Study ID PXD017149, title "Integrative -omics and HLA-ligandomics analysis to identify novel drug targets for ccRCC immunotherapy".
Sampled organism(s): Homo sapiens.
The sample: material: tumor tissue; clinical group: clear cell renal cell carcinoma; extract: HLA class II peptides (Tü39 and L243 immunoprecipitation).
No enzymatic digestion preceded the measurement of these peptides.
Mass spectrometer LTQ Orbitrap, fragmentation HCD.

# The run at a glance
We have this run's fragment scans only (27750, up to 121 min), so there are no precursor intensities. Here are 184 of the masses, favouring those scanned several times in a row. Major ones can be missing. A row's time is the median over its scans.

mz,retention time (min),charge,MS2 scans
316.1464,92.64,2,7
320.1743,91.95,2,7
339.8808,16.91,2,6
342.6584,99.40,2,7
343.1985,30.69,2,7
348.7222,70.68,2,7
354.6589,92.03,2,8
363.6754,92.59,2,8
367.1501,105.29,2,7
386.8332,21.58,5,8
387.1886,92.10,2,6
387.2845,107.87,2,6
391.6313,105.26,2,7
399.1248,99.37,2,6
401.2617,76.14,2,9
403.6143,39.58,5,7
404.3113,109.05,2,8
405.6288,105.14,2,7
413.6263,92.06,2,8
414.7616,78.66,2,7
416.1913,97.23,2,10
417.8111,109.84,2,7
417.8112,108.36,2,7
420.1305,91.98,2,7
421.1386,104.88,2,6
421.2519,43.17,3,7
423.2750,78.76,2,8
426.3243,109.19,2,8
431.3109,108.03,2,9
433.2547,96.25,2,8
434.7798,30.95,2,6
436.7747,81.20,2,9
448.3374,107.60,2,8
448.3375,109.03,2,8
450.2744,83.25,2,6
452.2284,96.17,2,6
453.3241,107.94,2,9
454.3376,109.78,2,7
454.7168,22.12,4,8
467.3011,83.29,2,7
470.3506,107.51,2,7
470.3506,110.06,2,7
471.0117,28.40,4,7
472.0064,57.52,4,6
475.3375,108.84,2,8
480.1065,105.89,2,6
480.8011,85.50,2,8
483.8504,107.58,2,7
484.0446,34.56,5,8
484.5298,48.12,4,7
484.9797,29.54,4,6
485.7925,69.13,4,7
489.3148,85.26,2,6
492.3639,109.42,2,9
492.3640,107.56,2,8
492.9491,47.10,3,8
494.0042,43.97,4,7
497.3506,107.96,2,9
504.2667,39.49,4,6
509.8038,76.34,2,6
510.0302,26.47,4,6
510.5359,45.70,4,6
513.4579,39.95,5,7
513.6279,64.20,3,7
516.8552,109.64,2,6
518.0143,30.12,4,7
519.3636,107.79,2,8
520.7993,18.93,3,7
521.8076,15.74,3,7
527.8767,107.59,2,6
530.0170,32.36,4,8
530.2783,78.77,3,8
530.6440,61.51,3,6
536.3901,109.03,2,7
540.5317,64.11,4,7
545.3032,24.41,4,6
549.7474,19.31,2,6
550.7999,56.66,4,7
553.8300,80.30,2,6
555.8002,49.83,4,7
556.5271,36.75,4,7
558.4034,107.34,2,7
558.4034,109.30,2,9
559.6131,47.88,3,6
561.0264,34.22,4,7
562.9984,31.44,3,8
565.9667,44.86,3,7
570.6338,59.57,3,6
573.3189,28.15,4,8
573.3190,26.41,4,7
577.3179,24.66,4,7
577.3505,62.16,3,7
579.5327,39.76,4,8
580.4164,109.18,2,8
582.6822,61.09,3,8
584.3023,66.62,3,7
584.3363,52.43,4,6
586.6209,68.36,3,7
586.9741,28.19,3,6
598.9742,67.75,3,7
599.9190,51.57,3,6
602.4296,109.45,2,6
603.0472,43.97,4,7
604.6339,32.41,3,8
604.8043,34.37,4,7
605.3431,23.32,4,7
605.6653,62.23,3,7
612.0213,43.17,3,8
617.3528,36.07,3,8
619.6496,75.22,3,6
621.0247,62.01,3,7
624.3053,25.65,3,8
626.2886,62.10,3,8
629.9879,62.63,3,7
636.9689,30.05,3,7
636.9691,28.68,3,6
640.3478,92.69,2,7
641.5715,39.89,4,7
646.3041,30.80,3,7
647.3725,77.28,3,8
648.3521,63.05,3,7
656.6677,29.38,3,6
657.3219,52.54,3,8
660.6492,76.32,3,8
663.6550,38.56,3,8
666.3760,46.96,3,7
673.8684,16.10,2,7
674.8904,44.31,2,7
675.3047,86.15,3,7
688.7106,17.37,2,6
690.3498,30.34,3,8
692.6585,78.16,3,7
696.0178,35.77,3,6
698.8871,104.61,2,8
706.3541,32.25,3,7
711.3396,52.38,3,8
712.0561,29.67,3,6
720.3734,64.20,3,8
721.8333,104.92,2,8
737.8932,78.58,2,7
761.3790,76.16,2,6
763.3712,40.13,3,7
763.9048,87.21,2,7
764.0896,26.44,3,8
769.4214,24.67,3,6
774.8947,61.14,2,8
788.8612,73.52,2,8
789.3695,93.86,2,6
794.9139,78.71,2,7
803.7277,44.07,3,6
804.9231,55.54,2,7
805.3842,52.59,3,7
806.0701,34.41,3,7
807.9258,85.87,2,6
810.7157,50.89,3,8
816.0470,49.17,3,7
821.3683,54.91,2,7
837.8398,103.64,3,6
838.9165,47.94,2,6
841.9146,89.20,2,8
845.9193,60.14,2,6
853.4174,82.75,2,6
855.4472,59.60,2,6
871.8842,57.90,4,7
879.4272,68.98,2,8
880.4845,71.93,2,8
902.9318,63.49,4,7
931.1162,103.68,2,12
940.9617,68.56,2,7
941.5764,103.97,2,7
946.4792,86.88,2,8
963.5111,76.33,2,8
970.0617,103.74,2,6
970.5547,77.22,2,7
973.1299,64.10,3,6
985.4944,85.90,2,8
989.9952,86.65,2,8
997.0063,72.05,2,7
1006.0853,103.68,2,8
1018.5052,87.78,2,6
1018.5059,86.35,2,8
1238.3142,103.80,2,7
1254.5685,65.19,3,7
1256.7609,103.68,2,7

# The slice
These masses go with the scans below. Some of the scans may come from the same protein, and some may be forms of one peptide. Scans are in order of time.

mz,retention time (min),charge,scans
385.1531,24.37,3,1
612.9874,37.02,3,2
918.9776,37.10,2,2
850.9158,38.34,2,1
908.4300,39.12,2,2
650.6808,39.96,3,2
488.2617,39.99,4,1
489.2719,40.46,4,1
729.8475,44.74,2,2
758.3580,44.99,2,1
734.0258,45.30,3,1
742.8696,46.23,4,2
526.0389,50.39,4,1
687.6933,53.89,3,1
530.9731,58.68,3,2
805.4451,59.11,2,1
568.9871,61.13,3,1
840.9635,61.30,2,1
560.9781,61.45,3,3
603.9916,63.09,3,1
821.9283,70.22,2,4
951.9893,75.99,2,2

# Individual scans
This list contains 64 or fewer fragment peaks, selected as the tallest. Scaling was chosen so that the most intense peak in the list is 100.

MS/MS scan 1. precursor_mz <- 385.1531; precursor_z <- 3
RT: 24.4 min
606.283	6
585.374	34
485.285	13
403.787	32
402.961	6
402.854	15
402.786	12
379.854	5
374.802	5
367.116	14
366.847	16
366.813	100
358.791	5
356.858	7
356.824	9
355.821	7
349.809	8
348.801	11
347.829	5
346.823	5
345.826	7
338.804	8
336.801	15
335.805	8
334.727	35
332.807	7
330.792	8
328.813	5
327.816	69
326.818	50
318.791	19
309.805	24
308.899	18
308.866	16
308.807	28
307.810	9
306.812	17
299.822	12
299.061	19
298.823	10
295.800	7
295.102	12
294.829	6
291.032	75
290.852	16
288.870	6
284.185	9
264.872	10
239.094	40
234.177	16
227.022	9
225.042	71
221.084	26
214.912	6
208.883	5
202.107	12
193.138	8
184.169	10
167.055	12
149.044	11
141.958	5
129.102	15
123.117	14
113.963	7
Interpreted peaks: no assignments
First choice: not identified

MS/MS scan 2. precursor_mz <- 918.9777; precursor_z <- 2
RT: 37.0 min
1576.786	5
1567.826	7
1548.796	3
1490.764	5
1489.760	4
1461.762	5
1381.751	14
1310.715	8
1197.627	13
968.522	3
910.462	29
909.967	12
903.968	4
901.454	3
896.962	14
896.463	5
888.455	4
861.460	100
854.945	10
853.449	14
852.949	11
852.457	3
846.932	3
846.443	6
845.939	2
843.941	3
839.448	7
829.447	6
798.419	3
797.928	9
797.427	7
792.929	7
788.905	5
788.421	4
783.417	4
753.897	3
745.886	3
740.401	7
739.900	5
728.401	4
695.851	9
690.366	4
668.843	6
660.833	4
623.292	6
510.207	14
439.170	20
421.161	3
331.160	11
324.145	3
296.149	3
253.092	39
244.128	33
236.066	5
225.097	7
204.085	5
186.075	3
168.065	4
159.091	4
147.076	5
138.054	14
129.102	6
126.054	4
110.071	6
Interpreted peaks: y1 +Q 147.076, y2 +P 244.128, y3 +S 331.160, y7 728.401, y8 +T 829.447, y14^2+ 792.929, y15^2+ +H 861.460, b2 +DH 253.092, b3 +W 439.170, b4 +A 510.207, b5 +L 623.292, b11^2+ 668.843, b13^2+ +AV 753.897, b15^2+ +SP 845.939, y9-17 968.522, y11-17 1197.627, y12-17 1310.715, y13-17 1381.751, y14-17 1567.826, y15-18^2+ 852.457, y15-17^2+ 852.949, b3-18 421.161, b12-17^2+ 695.851, b13-17 1489.760, b14-17 1576.786, b14-17^2+ 788.905, a2 225.097, parent-18^2+ 909.967, parent-17^2+ 910.462, internal HW-28 296.149, internal HW 324.145, Imm-H 110.071, Imm-W 159.091, y15-17^2+ isotope 853.449, b13-17 isotope 1490.764
First choice: DHWALTQRTARAVSPQ
Estimated probability: 0.99
Source protein: Leukocyte-associated immunoglobulin-like receptor 1 (LAIR1, Q6GTX8)

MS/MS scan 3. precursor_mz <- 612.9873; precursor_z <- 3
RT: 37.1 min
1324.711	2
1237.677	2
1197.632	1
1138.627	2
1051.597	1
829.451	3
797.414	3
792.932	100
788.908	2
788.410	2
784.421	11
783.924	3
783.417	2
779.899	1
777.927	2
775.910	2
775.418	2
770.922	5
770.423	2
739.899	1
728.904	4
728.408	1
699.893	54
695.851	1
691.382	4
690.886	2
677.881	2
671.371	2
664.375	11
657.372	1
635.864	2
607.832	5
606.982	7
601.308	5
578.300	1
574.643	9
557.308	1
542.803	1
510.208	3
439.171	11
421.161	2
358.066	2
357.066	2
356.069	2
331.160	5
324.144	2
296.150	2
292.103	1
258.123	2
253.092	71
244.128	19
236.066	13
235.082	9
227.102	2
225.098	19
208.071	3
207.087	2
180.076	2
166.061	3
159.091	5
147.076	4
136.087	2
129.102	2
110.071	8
The same neutral mass as scan 2, at another charge and at about the same time. Shared peaks include that scan's b3, b4, y1, y2, y3, y7, y8 and y14^2+.
Interpreted peaks: y1 +Q 147.076, y2 +P 244.128, y3 +S 331.160, y6 +RAV 657.372, y7 +A 728.408, y8 +T 829.451, y10^2+ +QR 557.308, y11^2+ +T 607.832, y12^2+ +L 664.375, y13^2+ +A 699.893, y14^2+ +W 792.932, y15^3+ +H 574.643, b2 +DH 253.092, b3 +W 439.171, b4 +A 510.208, b14^2+ 797.414, y2-17 227.102, y11-17 1197.632, y13-18^2+ 690.886, y13-17^2+ 691.382, y14-18^2+ 783.924, y14-17^2+ 784.421, b2-18 235.082, b3-18 421.161, b12-17^2+ 695.851, b14-18^2+ 788.410, b14-17^2+ 788.908, a2 225.098, parent-18^3+ 606.982, internal WA 258.123, internal HW-28 296.150, internal HW 324.144, Imm-H 110.071, Imm-W 159.091
First choice: DHWALTQRTARAVSPQ
Estimated probability: 0.99
Source protein: Leukocyte-associated immunoglobulin-like receptor 1 (LAIR1, Q6GTX8)

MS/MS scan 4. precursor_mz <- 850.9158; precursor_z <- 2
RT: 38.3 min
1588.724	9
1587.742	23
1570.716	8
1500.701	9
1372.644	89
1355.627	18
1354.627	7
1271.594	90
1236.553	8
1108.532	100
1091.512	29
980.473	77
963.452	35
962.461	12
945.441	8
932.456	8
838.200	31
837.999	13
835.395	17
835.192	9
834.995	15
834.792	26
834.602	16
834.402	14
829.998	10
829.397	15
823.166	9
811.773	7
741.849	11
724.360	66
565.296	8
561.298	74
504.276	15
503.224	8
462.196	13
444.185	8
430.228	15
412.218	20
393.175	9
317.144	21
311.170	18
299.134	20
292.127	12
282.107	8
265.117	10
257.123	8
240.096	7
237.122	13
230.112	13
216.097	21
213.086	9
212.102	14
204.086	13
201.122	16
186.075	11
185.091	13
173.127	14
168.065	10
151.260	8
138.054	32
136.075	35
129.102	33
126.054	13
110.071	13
Interpreted peaks: y4 504.276, y5 +G 561.298, y6 +Y 724.360, y8 +QQ 980.473, y9 +Q 1108.532, y10 +Y 1271.594, y11 +T 1372.644, y12 +Q 1500.701, y13 +S 1587.742, b2 +IS 201.122, b4 +QT 430.228, y7-18 834.402, y7-17 835.395, y8-18 962.461, y8-17 963.452, y9-17 1091.512, y11-18 1354.627, y11-17 1355.627, y12-18^2+ 741.849, y13-17 1570.716, b3-18 311.170, b4-18 412.218, a2 173.127, internal QT-18 212.102, internal SQ 216.097, internal QT 230.112, internal TY-28 237.122, internal QQ 257.123, internal TY 265.117, internal YQ 292.127, internal SQT-18 299.134, internal SQT 317.144, internal QTY 393.175, Imm-Y 136.075
First choice: ISQTYQQQYGRSLE
Estimated probability: 0.99
Source protein: Annexin A4 (ANXA4, P09525)

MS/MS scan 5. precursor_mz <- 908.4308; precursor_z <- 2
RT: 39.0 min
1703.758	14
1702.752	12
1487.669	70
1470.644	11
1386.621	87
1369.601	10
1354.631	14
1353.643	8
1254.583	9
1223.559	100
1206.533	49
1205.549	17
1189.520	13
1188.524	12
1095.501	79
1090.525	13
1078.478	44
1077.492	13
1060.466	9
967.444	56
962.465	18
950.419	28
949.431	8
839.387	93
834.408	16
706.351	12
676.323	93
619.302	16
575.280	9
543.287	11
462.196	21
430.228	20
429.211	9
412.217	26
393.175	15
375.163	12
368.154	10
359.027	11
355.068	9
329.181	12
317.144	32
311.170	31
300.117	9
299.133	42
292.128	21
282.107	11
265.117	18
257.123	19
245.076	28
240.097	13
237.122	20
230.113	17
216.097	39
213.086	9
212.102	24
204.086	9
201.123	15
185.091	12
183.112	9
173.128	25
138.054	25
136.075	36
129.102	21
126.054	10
Compared with scan 4, the neutral mass is about 115.03 Da heavier. Recurring here: scan 4's b2 and b4. Shifted by that mass: that scan's y4 to 619.302 (y5 here), y5 to 676.323 (y6 here), y6 to 839.387 (y7 here), y8 to 1095.501 (y9 here), y9 to 1223.559 (y10 here).
Interpreted peaks: y5 619.302, y6 +G 676.323, y7 +Y 839.387, y8 +Q 967.444, y9 +Q 1095.501, y10 +Q 1223.559, y11 +Y 1386.621, y12 +T 1487.669, y14 +SQ 1702.752, b2 +IS 201.123, b3 +Q 329.181, b4 +T 430.228, b11 1353.643, y2-18 245.076, y8-18 949.431, y8-17 950.419, y9-18 1077.492, y9-17 1078.478, y10-18 1205.549, y10-17 1206.533, y11-17 1369.601, y12-17 1470.644, b2-18 183.112, b3-18 311.170, b4-18 412.217, b5-18 575.280, a2 173.128, internal QT-18 212.102, internal SQ 216.097, internal QT 230.113, internal TY-28 237.122, internal QQ 257.123, internal TY 265.117, internal YQ 292.128, internal SQT-18 299.133, internal SQT 317.144, internal QTY-18 375.163, internal QTY 393.175, Imm-Y 136.075, y14 isotope 1703.758
First choice: ISQTYQQQYGRSLED
Estimated probability: 0.99
Source protein: Annexin A4 (ANXA4, P09525)

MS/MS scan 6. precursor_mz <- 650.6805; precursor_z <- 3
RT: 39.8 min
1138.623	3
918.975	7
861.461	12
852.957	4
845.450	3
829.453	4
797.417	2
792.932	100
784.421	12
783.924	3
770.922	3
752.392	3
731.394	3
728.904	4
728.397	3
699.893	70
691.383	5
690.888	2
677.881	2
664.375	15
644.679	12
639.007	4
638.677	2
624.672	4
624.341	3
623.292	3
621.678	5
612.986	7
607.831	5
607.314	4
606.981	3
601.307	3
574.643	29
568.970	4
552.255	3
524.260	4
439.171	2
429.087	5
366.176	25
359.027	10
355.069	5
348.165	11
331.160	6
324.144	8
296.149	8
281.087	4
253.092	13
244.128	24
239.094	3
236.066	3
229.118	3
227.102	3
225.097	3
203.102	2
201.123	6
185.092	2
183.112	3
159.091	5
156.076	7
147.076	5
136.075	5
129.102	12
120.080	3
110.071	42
Against scan 2, the neutral mass is about 113.08 Da heavier. Shared peaks include scan 2's y1, y2, y3, y7, y8, y14^2+ and y15^2+. Moved by the same mass: that scan's b2 to 366.176 (b3 here), b3 to 552.255 (b4 here), b4 to 623.292 (b5 here).
Interpreted peaks: y1 +Q 147.076, y2 +P 244.128, y3 +S 331.160, y7 728.397, y8 +T 829.453, y11^2+ +TQR 607.831, y12^2+ +L 664.375, y13^2+ +A 699.893, y14^2+ +W 792.932, y15^2+ +H 861.461, y15^3+ 574.643, y16^2+ +D 918.975, y16^3+ 612.986, b2 +LD 229.118, b3 +H 366.176, b4 +W 552.255, b5 +A 623.292, y2-17 227.102, y13-18^2+ 690.888, y13-17^2+ 691.383, y14-18^2+ 783.924, y14-17^2+ 784.421, b3-18 348.165, b13-17^2+ 752.392, b15-17^2+ 845.450, a2 201.123, a4 524.260, parent-18^3+ 644.679, internal SP 185.092, internal DH-28 225.097, internal DH 253.092, internal HW-28 296.149, internal HW 324.144, internal DHW 439.171, Imm-H 110.071, Imm-W 159.091
First choice: LDHWALTQRTARAVSPQ
Estimated probability: 0.99
Source protein: Leukocyte-associated immunoglobulin-like receptor 1 (LAIR1, Q6GTX8)

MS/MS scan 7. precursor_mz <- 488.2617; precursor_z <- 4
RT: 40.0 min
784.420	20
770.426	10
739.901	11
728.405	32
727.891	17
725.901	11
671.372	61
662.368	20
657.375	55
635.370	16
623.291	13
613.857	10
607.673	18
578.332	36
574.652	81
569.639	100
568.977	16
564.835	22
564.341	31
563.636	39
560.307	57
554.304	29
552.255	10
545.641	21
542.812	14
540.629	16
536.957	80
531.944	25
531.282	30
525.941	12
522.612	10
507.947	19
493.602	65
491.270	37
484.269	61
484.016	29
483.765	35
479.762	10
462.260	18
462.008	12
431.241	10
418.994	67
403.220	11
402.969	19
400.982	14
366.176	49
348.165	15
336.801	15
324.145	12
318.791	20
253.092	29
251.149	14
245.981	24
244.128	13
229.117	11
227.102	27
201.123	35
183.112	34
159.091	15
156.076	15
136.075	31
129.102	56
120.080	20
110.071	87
The same neutral mass as scan 6, at another charge and at about the same time. Recurring here: that scan's b2, b3, b4, b5, y2 and y7.
Interpreted peaks: y2 +PQ 244.128, y7 728.405, b2 +LD 229.117, b3 +H 366.176, b4 +W 552.255, b5 +A 623.291, b14^3+ 540.629, b15^3+ +S 569.639, y2-17 227.102, y9-18^2+ 484.269, y14-17^2+ 784.420, b3-18 348.165, a2 201.123, Imm-H 110.071, Imm-W 159.091
First choice: LDHWALTQRTARAVSPQ
Estimated probability: 0.99
Source protein: Leukocyte-associated immunoglobulin-like receptor 1 (LAIR1, Q6GTX8)

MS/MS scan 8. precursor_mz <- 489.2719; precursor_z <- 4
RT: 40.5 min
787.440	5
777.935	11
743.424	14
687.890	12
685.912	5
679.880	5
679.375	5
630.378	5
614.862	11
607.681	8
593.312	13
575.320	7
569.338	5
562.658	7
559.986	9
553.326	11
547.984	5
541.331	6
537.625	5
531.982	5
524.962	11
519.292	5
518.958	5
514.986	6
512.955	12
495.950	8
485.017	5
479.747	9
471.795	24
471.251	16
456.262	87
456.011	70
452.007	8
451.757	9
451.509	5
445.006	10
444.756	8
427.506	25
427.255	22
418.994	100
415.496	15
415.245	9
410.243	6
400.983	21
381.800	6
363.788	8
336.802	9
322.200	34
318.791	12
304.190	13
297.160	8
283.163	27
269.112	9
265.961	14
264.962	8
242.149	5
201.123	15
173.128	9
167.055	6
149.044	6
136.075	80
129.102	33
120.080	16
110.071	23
Interpreted peaks: y2 +YS 269.112, b5 593.312, b5^2+ 297.160, b9^2+ 569.338, b11^2+ +YG 679.375, b12^2+ +K 743.424, b12^3+ 495.950, b13^3+ +S 524.962, b14^3+ +L 562.658, b13-18^2+ 777.935, a2 201.123, parent-17^4+ 485.017, Imm-H 110.071, Imm-F 120.080, Imm-Y 136.075, b11^2+ isotope 679.880
First choice: DIRAHFKRLYGKSLYS
Estimated probability: 0.90
Source protein: Annexin A4 (ANXA4, P09525)

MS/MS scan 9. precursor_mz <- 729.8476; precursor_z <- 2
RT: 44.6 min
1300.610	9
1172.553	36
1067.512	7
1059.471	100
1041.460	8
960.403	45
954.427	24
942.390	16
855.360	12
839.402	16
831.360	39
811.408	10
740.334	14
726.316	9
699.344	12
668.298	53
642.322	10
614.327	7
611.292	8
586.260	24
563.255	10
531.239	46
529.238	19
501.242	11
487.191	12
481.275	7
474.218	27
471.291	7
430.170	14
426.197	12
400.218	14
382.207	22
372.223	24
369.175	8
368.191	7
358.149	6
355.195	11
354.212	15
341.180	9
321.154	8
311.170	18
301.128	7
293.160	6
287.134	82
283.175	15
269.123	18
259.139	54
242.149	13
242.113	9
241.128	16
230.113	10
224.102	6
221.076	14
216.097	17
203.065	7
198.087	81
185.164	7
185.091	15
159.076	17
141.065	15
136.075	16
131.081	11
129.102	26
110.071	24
Interpreted peaks: y2 +DS 221.076, y5 +PGV 474.218, y6 +G 531.239, y7 +H 668.298, y8 +Y 831.360, y9 +E 960.403, y10 +V 1059.471, y11 +I 1172.553, y13 +GA 1300.610, b2 +GT 159.076, b3 +G 216.097, b4 +A 287.134, b5 +I 400.218, y2-18 203.065, y9-18 942.390, y10-18 1041.460, b2-18 141.065, b3-18 198.087, b4-18 269.123, b5-18 382.207, b6-18 481.275, a2 131.081, a4 259.139, a5 372.223, internal TGA 230.113, internal GAI 242.149, internal YH 301.128, internal GPGV 311.170, internal YHG 358.149, internal PGVD 369.175, internal EYH 430.170, internal EYHG 487.191, internal VEYH 529.238, Imm-H 110.071, Imm-Y 136.075
First choice: GTGAIVEYHGPGVDS
Estimated probability: 0.99
Source protein: Aconitate hydratase, mitochondrial (ACO2, Q99798)

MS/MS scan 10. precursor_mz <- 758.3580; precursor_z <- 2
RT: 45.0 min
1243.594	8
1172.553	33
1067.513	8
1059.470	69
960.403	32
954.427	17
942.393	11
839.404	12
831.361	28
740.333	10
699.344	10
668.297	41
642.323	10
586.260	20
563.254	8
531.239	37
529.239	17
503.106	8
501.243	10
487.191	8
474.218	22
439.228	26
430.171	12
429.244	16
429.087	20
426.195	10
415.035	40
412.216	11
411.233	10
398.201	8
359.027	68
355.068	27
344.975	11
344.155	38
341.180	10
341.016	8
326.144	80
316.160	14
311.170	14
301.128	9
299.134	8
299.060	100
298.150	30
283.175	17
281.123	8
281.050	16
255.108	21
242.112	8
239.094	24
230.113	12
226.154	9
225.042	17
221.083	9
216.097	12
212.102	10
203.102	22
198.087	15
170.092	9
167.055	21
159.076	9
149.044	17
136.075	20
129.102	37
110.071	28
Compared with scan 9, the neutral mass is about 57.02 Da heavier. Shared peaks include that scan's y5, y6, y7, y8, y9, y10 and y11. Moved by the same mass: that scan's b2 to 216.097 (b3 here), b4 to 344.155 (b5 here).
Interpreted peaks: y5 474.218, y6 +G 531.239, y7 +H 668.297, y8 +Y 831.361, y9 +E 960.403, y10 +V 1059.470, y11 +I 1172.553, y12 +A 1243.594, b3 +GGT 216.097, b5 +GA 344.155, y9-18 942.393, b3-18 198.087, b4-18 255.108, b5-18 326.144, b6-18 439.228, a5 316.160, internal GPG 212.102, internal TGA 230.113, internal GPGV 311.170, internal EYH 430.171, internal EYHG 487.191, internal VEYH 529.239, Imm-H 110.071, Imm-Y 136.075
First choice: GGTGAIVEYHGPGVDS
Estimated probability: 0.99
Source protein: Aconitate hydratase, mitochondrial (ACO2, Q99798)

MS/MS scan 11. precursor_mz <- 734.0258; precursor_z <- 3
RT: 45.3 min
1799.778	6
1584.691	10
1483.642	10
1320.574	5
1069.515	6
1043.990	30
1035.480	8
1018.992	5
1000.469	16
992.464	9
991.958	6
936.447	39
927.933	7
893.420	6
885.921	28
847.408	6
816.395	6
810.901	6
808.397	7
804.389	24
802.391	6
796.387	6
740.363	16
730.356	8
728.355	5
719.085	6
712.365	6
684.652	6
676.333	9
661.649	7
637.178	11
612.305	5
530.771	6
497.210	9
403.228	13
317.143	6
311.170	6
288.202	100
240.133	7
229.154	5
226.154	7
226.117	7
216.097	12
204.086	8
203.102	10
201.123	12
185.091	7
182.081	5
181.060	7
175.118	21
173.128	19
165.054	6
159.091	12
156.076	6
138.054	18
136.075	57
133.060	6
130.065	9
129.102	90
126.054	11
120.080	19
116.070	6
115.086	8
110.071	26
Interpreted peaks: y1 +R 175.118, y2 +I 288.202, y3 +D 403.228, y7 847.408, y9^2+ +GR 530.771, y10^2+ +Y 612.305, y11^2+ +Q 676.333, y12^2+ +Q 740.363, y13^2+ +Q 804.389, y14^2+ +Y 885.921, y15^2+ +T 936.447, y16^2+ +Q 1000.469, y17^2+ +S 1043.990, b2 +IS 201.123, y15-17^2+ 927.933, y16-17^2+ 991.958, y17-17^2+ 1035.480, b3-18 311.170, a2 173.128, parent-17^3+ 728.355, internal SQ 216.097, internal SQT 317.143, Imm-Y 136.075, y16-17^2+ isotope 992.464
First choice: ISQTYQQQYGRSLEDDIR
Estimated probability: 0.99
Source protein: Annexin A4 (ANXA4, P09525)

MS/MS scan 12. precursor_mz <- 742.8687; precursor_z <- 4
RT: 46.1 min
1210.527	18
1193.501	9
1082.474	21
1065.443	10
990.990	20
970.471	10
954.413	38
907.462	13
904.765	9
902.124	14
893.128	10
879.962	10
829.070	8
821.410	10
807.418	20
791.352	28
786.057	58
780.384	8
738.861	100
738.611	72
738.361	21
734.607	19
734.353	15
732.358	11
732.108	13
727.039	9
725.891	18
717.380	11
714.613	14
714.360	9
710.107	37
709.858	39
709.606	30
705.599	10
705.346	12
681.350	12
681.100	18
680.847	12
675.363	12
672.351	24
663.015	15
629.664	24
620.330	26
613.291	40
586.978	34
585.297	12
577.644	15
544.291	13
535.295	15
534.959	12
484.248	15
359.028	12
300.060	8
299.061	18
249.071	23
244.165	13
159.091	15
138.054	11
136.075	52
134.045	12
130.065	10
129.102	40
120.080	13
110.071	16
Interpreted peaks: y1 +D 134.045, y2 +D 249.071, y7 791.352, y8 +Y 954.413, y9 +Q 1082.474, y10 +Q 1210.527, y19^3+ 786.057, y20^3+ +E 829.070, b4 484.248, b5 +E 613.291, b13^3+ 544.291, b14^2+ +Q 879.962, b14^3+ 586.978, b15^3+ +Q 629.664, b16^3+ +Q 672.351, b22^3+ 907.462, y9-17 1065.443, y10-17 1193.501, b11-17^2+ 675.363, b12-17^2+ 725.891, b13-17^2+ 807.418, a5 585.297, parent-18^4+ 738.361, parent-17^4+ 738.611, Imm-Y 136.075, parent-17^4+ isotope 738.861
First choice: RTPEEIRRISQTYQQQYGRSLEDD
Estimated probability: 0.90
Source protein: Annexin A4 (ANXA4, P09525)

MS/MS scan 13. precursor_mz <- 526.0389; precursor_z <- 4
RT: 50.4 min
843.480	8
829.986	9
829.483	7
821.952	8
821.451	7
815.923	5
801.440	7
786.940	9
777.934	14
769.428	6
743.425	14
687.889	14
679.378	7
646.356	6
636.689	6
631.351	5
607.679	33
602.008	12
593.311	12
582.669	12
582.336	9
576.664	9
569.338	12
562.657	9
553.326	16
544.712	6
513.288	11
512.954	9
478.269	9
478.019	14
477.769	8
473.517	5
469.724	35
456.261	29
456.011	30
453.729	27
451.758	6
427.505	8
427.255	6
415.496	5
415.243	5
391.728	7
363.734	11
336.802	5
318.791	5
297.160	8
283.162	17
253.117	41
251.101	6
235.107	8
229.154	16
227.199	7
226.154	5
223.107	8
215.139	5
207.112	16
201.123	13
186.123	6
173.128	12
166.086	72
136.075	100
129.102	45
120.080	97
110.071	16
Compared with scan 8, this peptide measures about 147.07 Da heavier. The peaks in common include scan 8's b5, b5^2+, b9^2+, b11^2+, b12^2+ and b14^3+.
Interpreted peaks: y1 +F 166.086, y2 +S 253.117, b4 456.261, b5 +H 593.311, b5^2+ 297.160, b9^2+ 569.338, b11^2+ +YG 679.378, b12^2+ +K 743.425, b13^2+ +S 786.940, b14^2+ +L 843.480, b14^3+ 562.657, y2-18 235.107, b13-18^2+ 777.934, a2 201.123, internal GK 186.123, internal YS-28 223.107, internal YS 251.101, Imm-H 110.071, Imm-F 120.080, Imm-Y 136.075
First choice: DIRAHFKRLYGKSLYSF
Estimated probability: 0.99
Source protein: Annexin A4 (ANXA4, P09525)

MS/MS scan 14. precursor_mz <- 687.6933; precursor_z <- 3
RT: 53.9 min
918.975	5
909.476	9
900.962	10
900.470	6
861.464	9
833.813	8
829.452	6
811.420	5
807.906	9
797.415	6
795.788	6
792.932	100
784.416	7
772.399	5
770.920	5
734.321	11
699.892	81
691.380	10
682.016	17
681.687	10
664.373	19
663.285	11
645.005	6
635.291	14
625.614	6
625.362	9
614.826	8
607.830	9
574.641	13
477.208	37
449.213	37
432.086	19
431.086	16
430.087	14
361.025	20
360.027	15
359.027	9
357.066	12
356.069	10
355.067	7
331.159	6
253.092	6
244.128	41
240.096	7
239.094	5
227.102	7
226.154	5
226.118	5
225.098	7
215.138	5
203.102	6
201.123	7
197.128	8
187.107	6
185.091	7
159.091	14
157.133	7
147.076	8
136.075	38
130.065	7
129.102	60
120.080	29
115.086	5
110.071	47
Against scan 6, this peptide measures about 111.04 Da heavier. Shared peaks include scan 6's y8, y11^2+, y12^2+, y13^2+, y14^2+, y15^2+, y15^3+ and y16^2+. Moved by the same mass: scan 6's b3 to 477.208 (b4 here), b4 to 663.285 (b5 here), b5 to 734.321 (b6 here).
Interpreted peaks: y1 +Q 147.076, y2 +P 244.128, y3 +S 331.159, y8 829.452, y11^2+ +TQR 607.830, y12^2+ +L 664.373, y13^2+ +A 699.892, y14^2+ +W 792.932, y15^2+ +H 861.464, y15^3+ 574.641, y16^2+ +D 918.975, b4 477.208, b5 +W 663.285, b6 +A 734.321, b16^2+ 909.476, y2-18 226.118, y2-17 227.102, y13-17^2+ 691.380, y14-17^2+ 784.416, b14-17^2+ 807.906, b16-18^2+ 900.470, b16-17^2+ 900.962, a2 197.128, a4 449.213, a5 635.291, parent-18^3+ 681.687, parent-17^3+ 682.016, internal SP 185.091, internal VS 187.107, internal LT 215.138, internal DH-28 225.098, internal DH 253.092, Imm-H 110.071, Imm-W 159.091
First choice: [Gln->pyro-Glu]-QLDHWALTQRTARAVSPQ
Estimated probability: 0.99
Source protein: Leukocyte-associated immunoglobulin-like receptor 1 (LAIR1, Q6GTX8)

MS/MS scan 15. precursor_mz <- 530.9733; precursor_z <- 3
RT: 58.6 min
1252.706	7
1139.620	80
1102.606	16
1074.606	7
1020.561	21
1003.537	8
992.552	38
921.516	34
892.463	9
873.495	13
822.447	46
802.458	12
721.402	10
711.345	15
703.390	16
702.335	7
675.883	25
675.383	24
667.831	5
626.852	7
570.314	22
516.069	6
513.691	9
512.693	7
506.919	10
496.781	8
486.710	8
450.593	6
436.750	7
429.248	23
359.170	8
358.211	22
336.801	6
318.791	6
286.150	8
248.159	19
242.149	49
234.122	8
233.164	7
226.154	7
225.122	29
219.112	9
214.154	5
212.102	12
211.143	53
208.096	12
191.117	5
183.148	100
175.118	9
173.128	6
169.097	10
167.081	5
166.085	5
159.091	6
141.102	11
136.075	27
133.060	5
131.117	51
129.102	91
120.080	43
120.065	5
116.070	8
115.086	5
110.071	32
Interpreted peaks: y1 +T 120.065, y2 +K 248.159, y6 721.402, y7 +T 822.447, y8 +V 921.516, y9 +A 992.552, y9^2+ 496.781, y10 +F 1139.620, y10^2+ 570.314, y11 +I 1252.706, y11^2+ 626.852, y12^2+ +P 675.383, y12^3+ 450.593, b2 +IQ 242.149, y2-17^2+ 116.070, y6-18 703.390, b2-17 225.122, a2 214.154, internal PIF 358.211, internal PIFA 429.248, Imm-F 120.080, y12^2+ isotope 675.883
First choice: IQPIFAVTSRMVKT
Estimated probability: 0.99
Source protein: Integrin beta-2 (ITGB2, P05107)

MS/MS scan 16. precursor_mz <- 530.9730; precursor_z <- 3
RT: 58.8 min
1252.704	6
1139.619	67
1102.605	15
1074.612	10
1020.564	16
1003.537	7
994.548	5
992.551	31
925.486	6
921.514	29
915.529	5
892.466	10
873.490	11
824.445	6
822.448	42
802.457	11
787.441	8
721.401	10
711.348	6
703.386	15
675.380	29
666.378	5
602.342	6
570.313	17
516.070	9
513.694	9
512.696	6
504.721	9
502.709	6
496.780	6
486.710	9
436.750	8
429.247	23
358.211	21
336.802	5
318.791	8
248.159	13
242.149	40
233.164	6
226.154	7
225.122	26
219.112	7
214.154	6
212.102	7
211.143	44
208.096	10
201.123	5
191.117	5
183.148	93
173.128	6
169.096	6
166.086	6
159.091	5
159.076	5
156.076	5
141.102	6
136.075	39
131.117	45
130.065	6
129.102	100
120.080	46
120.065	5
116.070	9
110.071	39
The same precursor as scan 15 and at about the same time. Shared peaks include scan 15's y7, y8, y9, y9^2+, y10, y10^2+, y11 and y12^2+.
Interpreted peaks: y1 +T 120.065, y2 +K 248.159, y6 721.401, y7 +T 822.448, y8 +V 921.514, y9 +A 992.551, y9^2+ 496.780, y10 +F 1139.619, y10^2+ 570.313, y11 +I 1252.704, y12^2+ +P 675.380, b2 +IQ 242.149, y2-17^2+ 116.070, y6-18 703.386, y12-18^2+ 666.378, b2-17 225.122, a2 214.154, internal PIF 358.211, internal PIFA 429.247, Imm-F 120.080
First choice: IQPIFAVTSRMVKT
Estimated probability: 0.99
Source protein: Integrin beta-2 (ITGB2, P05107)

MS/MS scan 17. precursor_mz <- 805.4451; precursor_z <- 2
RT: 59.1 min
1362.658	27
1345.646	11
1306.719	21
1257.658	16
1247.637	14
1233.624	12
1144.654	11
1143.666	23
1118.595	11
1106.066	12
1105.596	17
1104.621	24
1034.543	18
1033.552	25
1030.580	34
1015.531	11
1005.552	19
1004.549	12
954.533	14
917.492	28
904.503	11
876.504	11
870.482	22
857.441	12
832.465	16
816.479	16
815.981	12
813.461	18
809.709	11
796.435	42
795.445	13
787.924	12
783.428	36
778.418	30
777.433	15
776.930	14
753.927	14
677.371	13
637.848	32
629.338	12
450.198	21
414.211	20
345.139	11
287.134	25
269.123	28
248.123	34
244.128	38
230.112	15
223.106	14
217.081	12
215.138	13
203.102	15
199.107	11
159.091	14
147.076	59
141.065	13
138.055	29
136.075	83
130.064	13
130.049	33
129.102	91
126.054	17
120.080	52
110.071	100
Interpreted peaks: y2 +FG 223.106, y6 677.371, y7 +T 778.418, y13^2+ 776.930, b3 +GTQ 287.134, b4 +Y 450.198, b7 +LLR 832.465, b9 +TA 1004.549, b10 +N 1118.595, b11^2+ +R 637.848, y8-17 917.492, y9-17 1030.580, y10-17 1143.666, y11-17 1306.719, b2-18 141.065, b3-18 269.123, b11-17 1257.658, b11-17^2+ 629.338, parent-18^2+ 796.435, Imm-F 120.080, Imm-Y 136.075, y13^2+ isotope 777.433
First choice: GTQYLLRTANRLFG
Estimated probability: 0.99
Source protein: Serpin B9 (SERPINB9, P50453) (or a close relative)

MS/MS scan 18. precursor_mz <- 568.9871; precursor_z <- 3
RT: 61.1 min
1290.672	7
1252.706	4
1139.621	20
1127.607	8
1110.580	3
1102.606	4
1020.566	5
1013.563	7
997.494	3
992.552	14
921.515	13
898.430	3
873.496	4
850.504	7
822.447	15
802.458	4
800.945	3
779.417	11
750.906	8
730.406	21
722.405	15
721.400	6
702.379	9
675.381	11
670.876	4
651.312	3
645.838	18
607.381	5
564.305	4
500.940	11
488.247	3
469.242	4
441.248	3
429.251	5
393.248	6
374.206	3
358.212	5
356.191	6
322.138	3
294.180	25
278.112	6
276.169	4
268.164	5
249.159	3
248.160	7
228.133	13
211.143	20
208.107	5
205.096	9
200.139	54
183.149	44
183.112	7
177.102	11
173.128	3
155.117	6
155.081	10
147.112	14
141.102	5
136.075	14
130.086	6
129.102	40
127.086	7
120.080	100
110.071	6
Compared with scan 15, the neutral mass is about 114.04 Da heavier. Recurring here: scan 15's y2, y6, y7, y8, y9, y10, y11 and y12^2+. Moved by the same mass: scan 15's b2 to 356.191 (b3 here).
Interpreted peaks: y2 +KT 248.160, y6 721.400, y7 +T 822.447, y8 +V 921.515, y9 +A 992.552, y10 +F 1139.621, y11 +I 1252.706, y12^2+ +P 675.381, b2 +NI 228.133, b3 +Q 356.191, y13-18^2+ 730.406, a2 200.139, internal PIF 358.212, internal PIFA 429.251, Imm-F 120.080
First choice: NIQPIFAVTSRMVKT
Estimated probability: 0.99
Source protein: Integrin beta-2 (ITGB2, P05107)
Probably co-isolated: FGPIYNYKDTIVFK, 3+, precursor 568.97. Ions: y1 147.112, b2 205.096, y2 294.180, y3 393.248, y5 607.381, y6 722.405, y7 850.504, y8 1013.563, y9 1127.607, y10 1290.672

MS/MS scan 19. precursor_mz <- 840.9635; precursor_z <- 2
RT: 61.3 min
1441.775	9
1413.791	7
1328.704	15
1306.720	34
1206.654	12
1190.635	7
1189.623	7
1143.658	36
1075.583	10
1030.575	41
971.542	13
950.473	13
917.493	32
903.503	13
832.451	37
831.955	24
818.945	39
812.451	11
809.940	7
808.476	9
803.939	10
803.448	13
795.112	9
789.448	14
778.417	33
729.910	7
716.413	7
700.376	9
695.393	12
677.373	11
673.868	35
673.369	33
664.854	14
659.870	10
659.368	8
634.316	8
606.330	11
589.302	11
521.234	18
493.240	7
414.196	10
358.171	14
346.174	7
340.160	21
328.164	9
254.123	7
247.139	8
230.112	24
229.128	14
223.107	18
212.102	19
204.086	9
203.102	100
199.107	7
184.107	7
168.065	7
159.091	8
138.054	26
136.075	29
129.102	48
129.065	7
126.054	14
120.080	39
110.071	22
Against scan 17, this peptide measures about 71.04 Da heavier. Shared peaks include scan 17's y2, y6 and y7. Moved by the same mass: that scan's b3 to 358.171 (b4 here), b4 to 521.234 (b5 here), b7 to 903.503 (b8 here), b9 to 1075.583 (b10 here), b10 to 1189.623 (b11 here).
Interpreted peaks: y2 +FG 223.107, y5 +NRL 606.330, y6 +A 677.373, y7 +T 778.417, b2 +AG 129.065, b3 +T 230.112, b4 +Q 358.171, b5 +Y 521.234, b6 +L 634.316, b8 +LR 903.503, b10 +TA 1075.583, b11 +N 1189.623, b12^2+ +R 673.369, b13^2+ +L 729.910, b14^2+ +F 803.448, y5-17 589.302, y8-17 917.493, y9-17 1030.575, y10-17 1143.658, y11-17 1306.720, b3-18 212.102, b4-18 340.160, b12-17 1328.704, b12-17^2+ 664.854, b13-17 1441.775, a5 493.240, parent-18^2+ 831.955, parent-17^2+ 832.451, Imm-F 120.080, Imm-Y 136.075, b12^2+ isotope 673.868, b11 isotope 1190.635
First choice: AGTQYLLRTANRLFG
Estimated probability: 0.99
Source protein: Serpin B9 (SERPINB9, P50453)

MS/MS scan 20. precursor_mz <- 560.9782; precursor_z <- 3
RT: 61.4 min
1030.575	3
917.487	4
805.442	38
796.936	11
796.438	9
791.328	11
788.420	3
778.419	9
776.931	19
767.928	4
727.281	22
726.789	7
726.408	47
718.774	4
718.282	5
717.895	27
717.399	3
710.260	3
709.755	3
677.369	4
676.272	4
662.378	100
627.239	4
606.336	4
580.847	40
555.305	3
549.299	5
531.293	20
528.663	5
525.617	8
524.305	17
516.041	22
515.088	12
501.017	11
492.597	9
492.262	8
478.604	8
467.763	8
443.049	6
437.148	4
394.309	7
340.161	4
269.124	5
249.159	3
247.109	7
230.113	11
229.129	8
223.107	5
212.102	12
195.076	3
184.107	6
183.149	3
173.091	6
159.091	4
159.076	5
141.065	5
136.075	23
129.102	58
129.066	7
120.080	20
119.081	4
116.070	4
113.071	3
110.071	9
Same neutral mass as scan 19, at another charge and at about the same time. Shared peaks include that scan's b2, b3, y2, y5, y6 and y7.
Interpreted peaks: y2 +FG 223.107, y5 +NRL 606.336, y6 +A 677.369, y7 +T 778.419, y8^2+ +R 467.763, y9^2+ +L 524.305, y10^2+ +L 580.847, y11^2+ +Y 662.378, y12^2+ +Q 726.408, y13^2+ +T 776.931, y14^2+ +G 805.442, b2 +AG 129.066, b3 +T 230.113, y8-17 917.487, y9-17 1030.575, y12-18^2+ 717.399, y12-17^2+ 717.895, y13-18^2+ 767.928, y14-18^2+ 796.438, y14-17^2+ 796.936, b3-18 212.102, b4-18 340.161, parent-17^3+ 555.305, internal GT-18 141.065, internal GT 159.076, internal TA 173.091, Imm-F 120.080, Imm-Y 136.075
First choice: AGTQYLLRTANRLFG
Estimated probability: 0.99
Source protein: Serpin B9 (SERPINB9, P50453)

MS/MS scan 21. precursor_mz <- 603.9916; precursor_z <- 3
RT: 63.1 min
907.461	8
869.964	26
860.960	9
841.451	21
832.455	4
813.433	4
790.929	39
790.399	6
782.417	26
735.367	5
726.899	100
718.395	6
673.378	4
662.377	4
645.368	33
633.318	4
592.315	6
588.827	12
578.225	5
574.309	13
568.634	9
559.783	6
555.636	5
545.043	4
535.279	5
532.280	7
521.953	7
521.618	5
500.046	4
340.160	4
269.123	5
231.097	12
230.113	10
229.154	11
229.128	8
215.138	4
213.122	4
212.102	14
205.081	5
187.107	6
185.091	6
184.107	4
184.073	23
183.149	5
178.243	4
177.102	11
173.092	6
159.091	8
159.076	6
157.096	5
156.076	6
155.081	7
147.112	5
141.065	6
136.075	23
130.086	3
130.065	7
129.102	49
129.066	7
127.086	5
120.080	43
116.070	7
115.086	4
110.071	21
Compared with scan 20, this peptide measures about 129.04 Da heavier. Recurring here: scan 20's b2 and b3. Shifted by that mass, divided by the ion's charge: that scan's y7 to 907.461 (y8 here), y8^2+ to 532.280 (y9^2+ here), y9^2+ to 588.827 (y10^2+ here), y10^2+ to 645.368 (y11^2+ here), y11^2+ to 726.899 (y12^2+ here).
Interpreted peaks: y2 +GE 205.081, y8 907.461, y9^2+ +R 532.280, y10^2+ +L 588.827, y11^2+ +L 645.368, y12^2+ +Y 726.899, y13^2+ +Q 790.929, y14^2+ +T 841.451, y15^2+ +G 869.964, b2 +AG 129.066, b3 +T 230.113, y13-17^2+ 782.417, y14-18^2+ 832.455, y15-18^2+ 860.960, b3-18 212.102, b4-18 340.160, internal GT-18 141.065, internal TA-18 155.081, internal GT 159.076, internal TA 173.092, Imm-F 120.080, Imm-Y 136.075
First choice: AGTQYLLRTANRLFGE
Estimated probability: 0.99
Source protein: Serpin B9 (SERPINB9, P50453)

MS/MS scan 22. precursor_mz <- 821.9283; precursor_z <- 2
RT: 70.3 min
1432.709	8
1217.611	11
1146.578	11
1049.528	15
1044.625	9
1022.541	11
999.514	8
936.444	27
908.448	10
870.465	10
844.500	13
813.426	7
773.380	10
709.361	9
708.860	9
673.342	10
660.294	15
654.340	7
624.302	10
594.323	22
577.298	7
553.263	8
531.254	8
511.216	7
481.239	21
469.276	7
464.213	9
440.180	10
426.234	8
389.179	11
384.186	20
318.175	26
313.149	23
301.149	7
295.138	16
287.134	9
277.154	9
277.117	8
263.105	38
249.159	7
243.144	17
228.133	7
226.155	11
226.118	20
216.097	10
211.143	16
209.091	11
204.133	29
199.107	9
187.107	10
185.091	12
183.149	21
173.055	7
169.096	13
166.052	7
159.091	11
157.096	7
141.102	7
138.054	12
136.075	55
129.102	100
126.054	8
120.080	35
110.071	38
Interpreted peaks: y2 +KG 204.133, y3 +N 318.175, y4 +Y 481.239, y5 +L 594.323, y7 +YI 870.465, y8 +E 999.514, y9 +F 1146.578, y10 +A 1217.611, y11^2+ +Q 673.342, y12 +S 1432.709, b2 +LP 211.143, b4 +SQ 426.234, b7 +AFE 773.380, b8 +Y 936.444, b9 +I 1049.528, y2-17 187.107, y3-17 301.149, y4-17 464.213, y5-17 577.298, a2 183.149, a8 908.448, internal PS-28 157.096, internal PS 185.091, internal SQ 216.097, internal NK 243.144, internal YI-28 249.159, internal FE 277.117, internal YI 277.154, internal SQA 287.134, internal PSQ-18 295.138, internal PSQ 313.149, internal PSQA 384.186, internal FEY 440.180, internal AFEY 511.216, internal PSQAF 531.254, internal FEYI 553.263, internal PSQAFE 660.294, Imm-F 120.080, Imm-Y 136.075
First choice: LPSQAFEYILYNKG
Estimated probability: 0.99
Source protein: Pro-cathepsin H (CTSH, P09668)

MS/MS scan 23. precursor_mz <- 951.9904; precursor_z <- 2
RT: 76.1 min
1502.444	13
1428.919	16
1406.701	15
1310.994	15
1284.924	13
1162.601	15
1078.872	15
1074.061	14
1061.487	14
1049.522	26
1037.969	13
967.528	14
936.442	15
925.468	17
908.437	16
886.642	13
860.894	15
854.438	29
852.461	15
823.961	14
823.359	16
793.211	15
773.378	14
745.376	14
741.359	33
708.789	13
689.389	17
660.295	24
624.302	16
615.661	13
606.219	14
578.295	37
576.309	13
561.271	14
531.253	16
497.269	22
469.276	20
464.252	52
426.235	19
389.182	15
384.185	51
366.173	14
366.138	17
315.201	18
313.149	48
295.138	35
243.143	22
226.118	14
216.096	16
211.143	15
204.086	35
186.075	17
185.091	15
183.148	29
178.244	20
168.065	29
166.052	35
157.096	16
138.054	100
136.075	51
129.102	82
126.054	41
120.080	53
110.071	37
Relative to scan 22, this peptide measures about 260.12 Da heavier. The peaks in common include that scan's b2, b4, b7, b8 and b9. Shifted by that mass: that scan's y2 to 464.252 (y4 here), y3 to 578.295 (y5 here), y4 to 741.359 (y6 here), y5 to 854.438 (y7 here), y9 to 1406.701 (y11 here).
Interpreted peaks: y1 +M[Oxidation] 166.052, y4 +KGI 464.252, y5 +N 578.295, y6 +Y 741.359, y7 +L 854.438, y8 +I 967.528, y11 +FEY 1406.701, b2 +LP 211.143, b4 +SQ 426.235, b5 +A 497.269, b7 +FE 773.378, b8 +Y 936.442, b9 +I 1049.522, b10 +L 1162.601, y5-17 561.271, a2 183.148, a5 469.276, internal PSQ-18 295.138, internal PSQ 313.149, internal PSQA 384.185, internal PSQAF 531.253, internal PSQAFE 660.295, Imm-F 120.080, Imm-Y 136.075
First choice: LPSQAFEYILYNKGIM[Oxidation]
Estimated probability: 0.99
Source protein: Pro-cathepsin H (CTSH, P09668)

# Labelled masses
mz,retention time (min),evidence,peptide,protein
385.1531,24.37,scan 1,unknown,-
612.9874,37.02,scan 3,DHWALTQRTARAVSPQ,LAIR1
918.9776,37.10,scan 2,DHWALTQRTARAVSPQ,LAIR1
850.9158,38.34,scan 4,ISQTYQQQYGRSLE,ANXA4
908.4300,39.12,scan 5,ISQTYQQQYGRSLED,ANXA4
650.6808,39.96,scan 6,LDHWALTQRTARAVSPQ,LAIR1
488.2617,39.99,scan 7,LDHWALTQRTARAVSPQ,LAIR1
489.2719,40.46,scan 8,DIRAHFKRLYGKSLYS,ANXA4
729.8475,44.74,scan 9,GTGAIVEYHGPGVDS,ACO2
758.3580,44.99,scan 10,GGTGAIVEYHGPGVDS,ACO2
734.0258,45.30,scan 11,ISQTYQQQYGRSLEDDIR,ANXA4
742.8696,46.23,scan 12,RTPEEIRRISQTYQQQYGRSLEDD,ANXA4
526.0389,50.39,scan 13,DIRAHFKRLYGKSLYSF,ANXA4
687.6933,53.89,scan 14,[Gln->pyro-Glu]-QLDHWALTQRTARAVSPQ,LAIR1
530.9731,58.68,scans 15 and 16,IQPIFAVTSRMVKT,ITGB2
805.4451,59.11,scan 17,GTQYLLRTANRLFG,SERPINB9 (or a close relative)
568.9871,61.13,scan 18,NIQPIFAVTSRMVKT,ITGB2
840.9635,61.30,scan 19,AGTQYLLRTANRLFG,SERPINB9
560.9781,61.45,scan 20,AGTQYLLRTANRLFG,SERPINB9
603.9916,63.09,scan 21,AGTQYLLRTANRLFGE,SERPINB9
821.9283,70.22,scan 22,LPSQAFEYILYNKG,CTSH
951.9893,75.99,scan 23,LPSQAFEYILYNKGIM[Oxidation],CTSH

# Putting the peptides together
- Scans 2, 3, 6, 7 and 14: 3 peptides of Leukocyte-associated immunoglobulin-like receptor 1 (LAIR1, Q6GTX8). These scans cover residues 253-270 of its 287 residues.
- Scans 4, 5, 8, 11, 12 and 13: 6 peptides of Annexin A4 (ANXA4, P09525). These scans cover residues 116-141 and 282-298 of its 319 residues.
- Scans 9 and 10: 2 peptides of Aconitate hydratase, mitochondrial (ACO2, Q99798). These scans cover residues 259-274 of its 780 residues.
- Scans 15, 16 and 18: 2 peptides of Integrin beta-2 (ITGB2, P05107). These scans cover residues 315-329 of its 769 residues.
- Scans 17, 19, 20 and 21: 3 peptides of Serpin B9 (SERPINB9, P50453). These scans cover residues 80-95 of its 376 residues. 1 of the peptides could also come from a close relative.
- Scans 22 and 23: 2 peptides of Pro-cathepsin H (CTSH, P09668). These scans cover residues 185-200 of its 335 residues.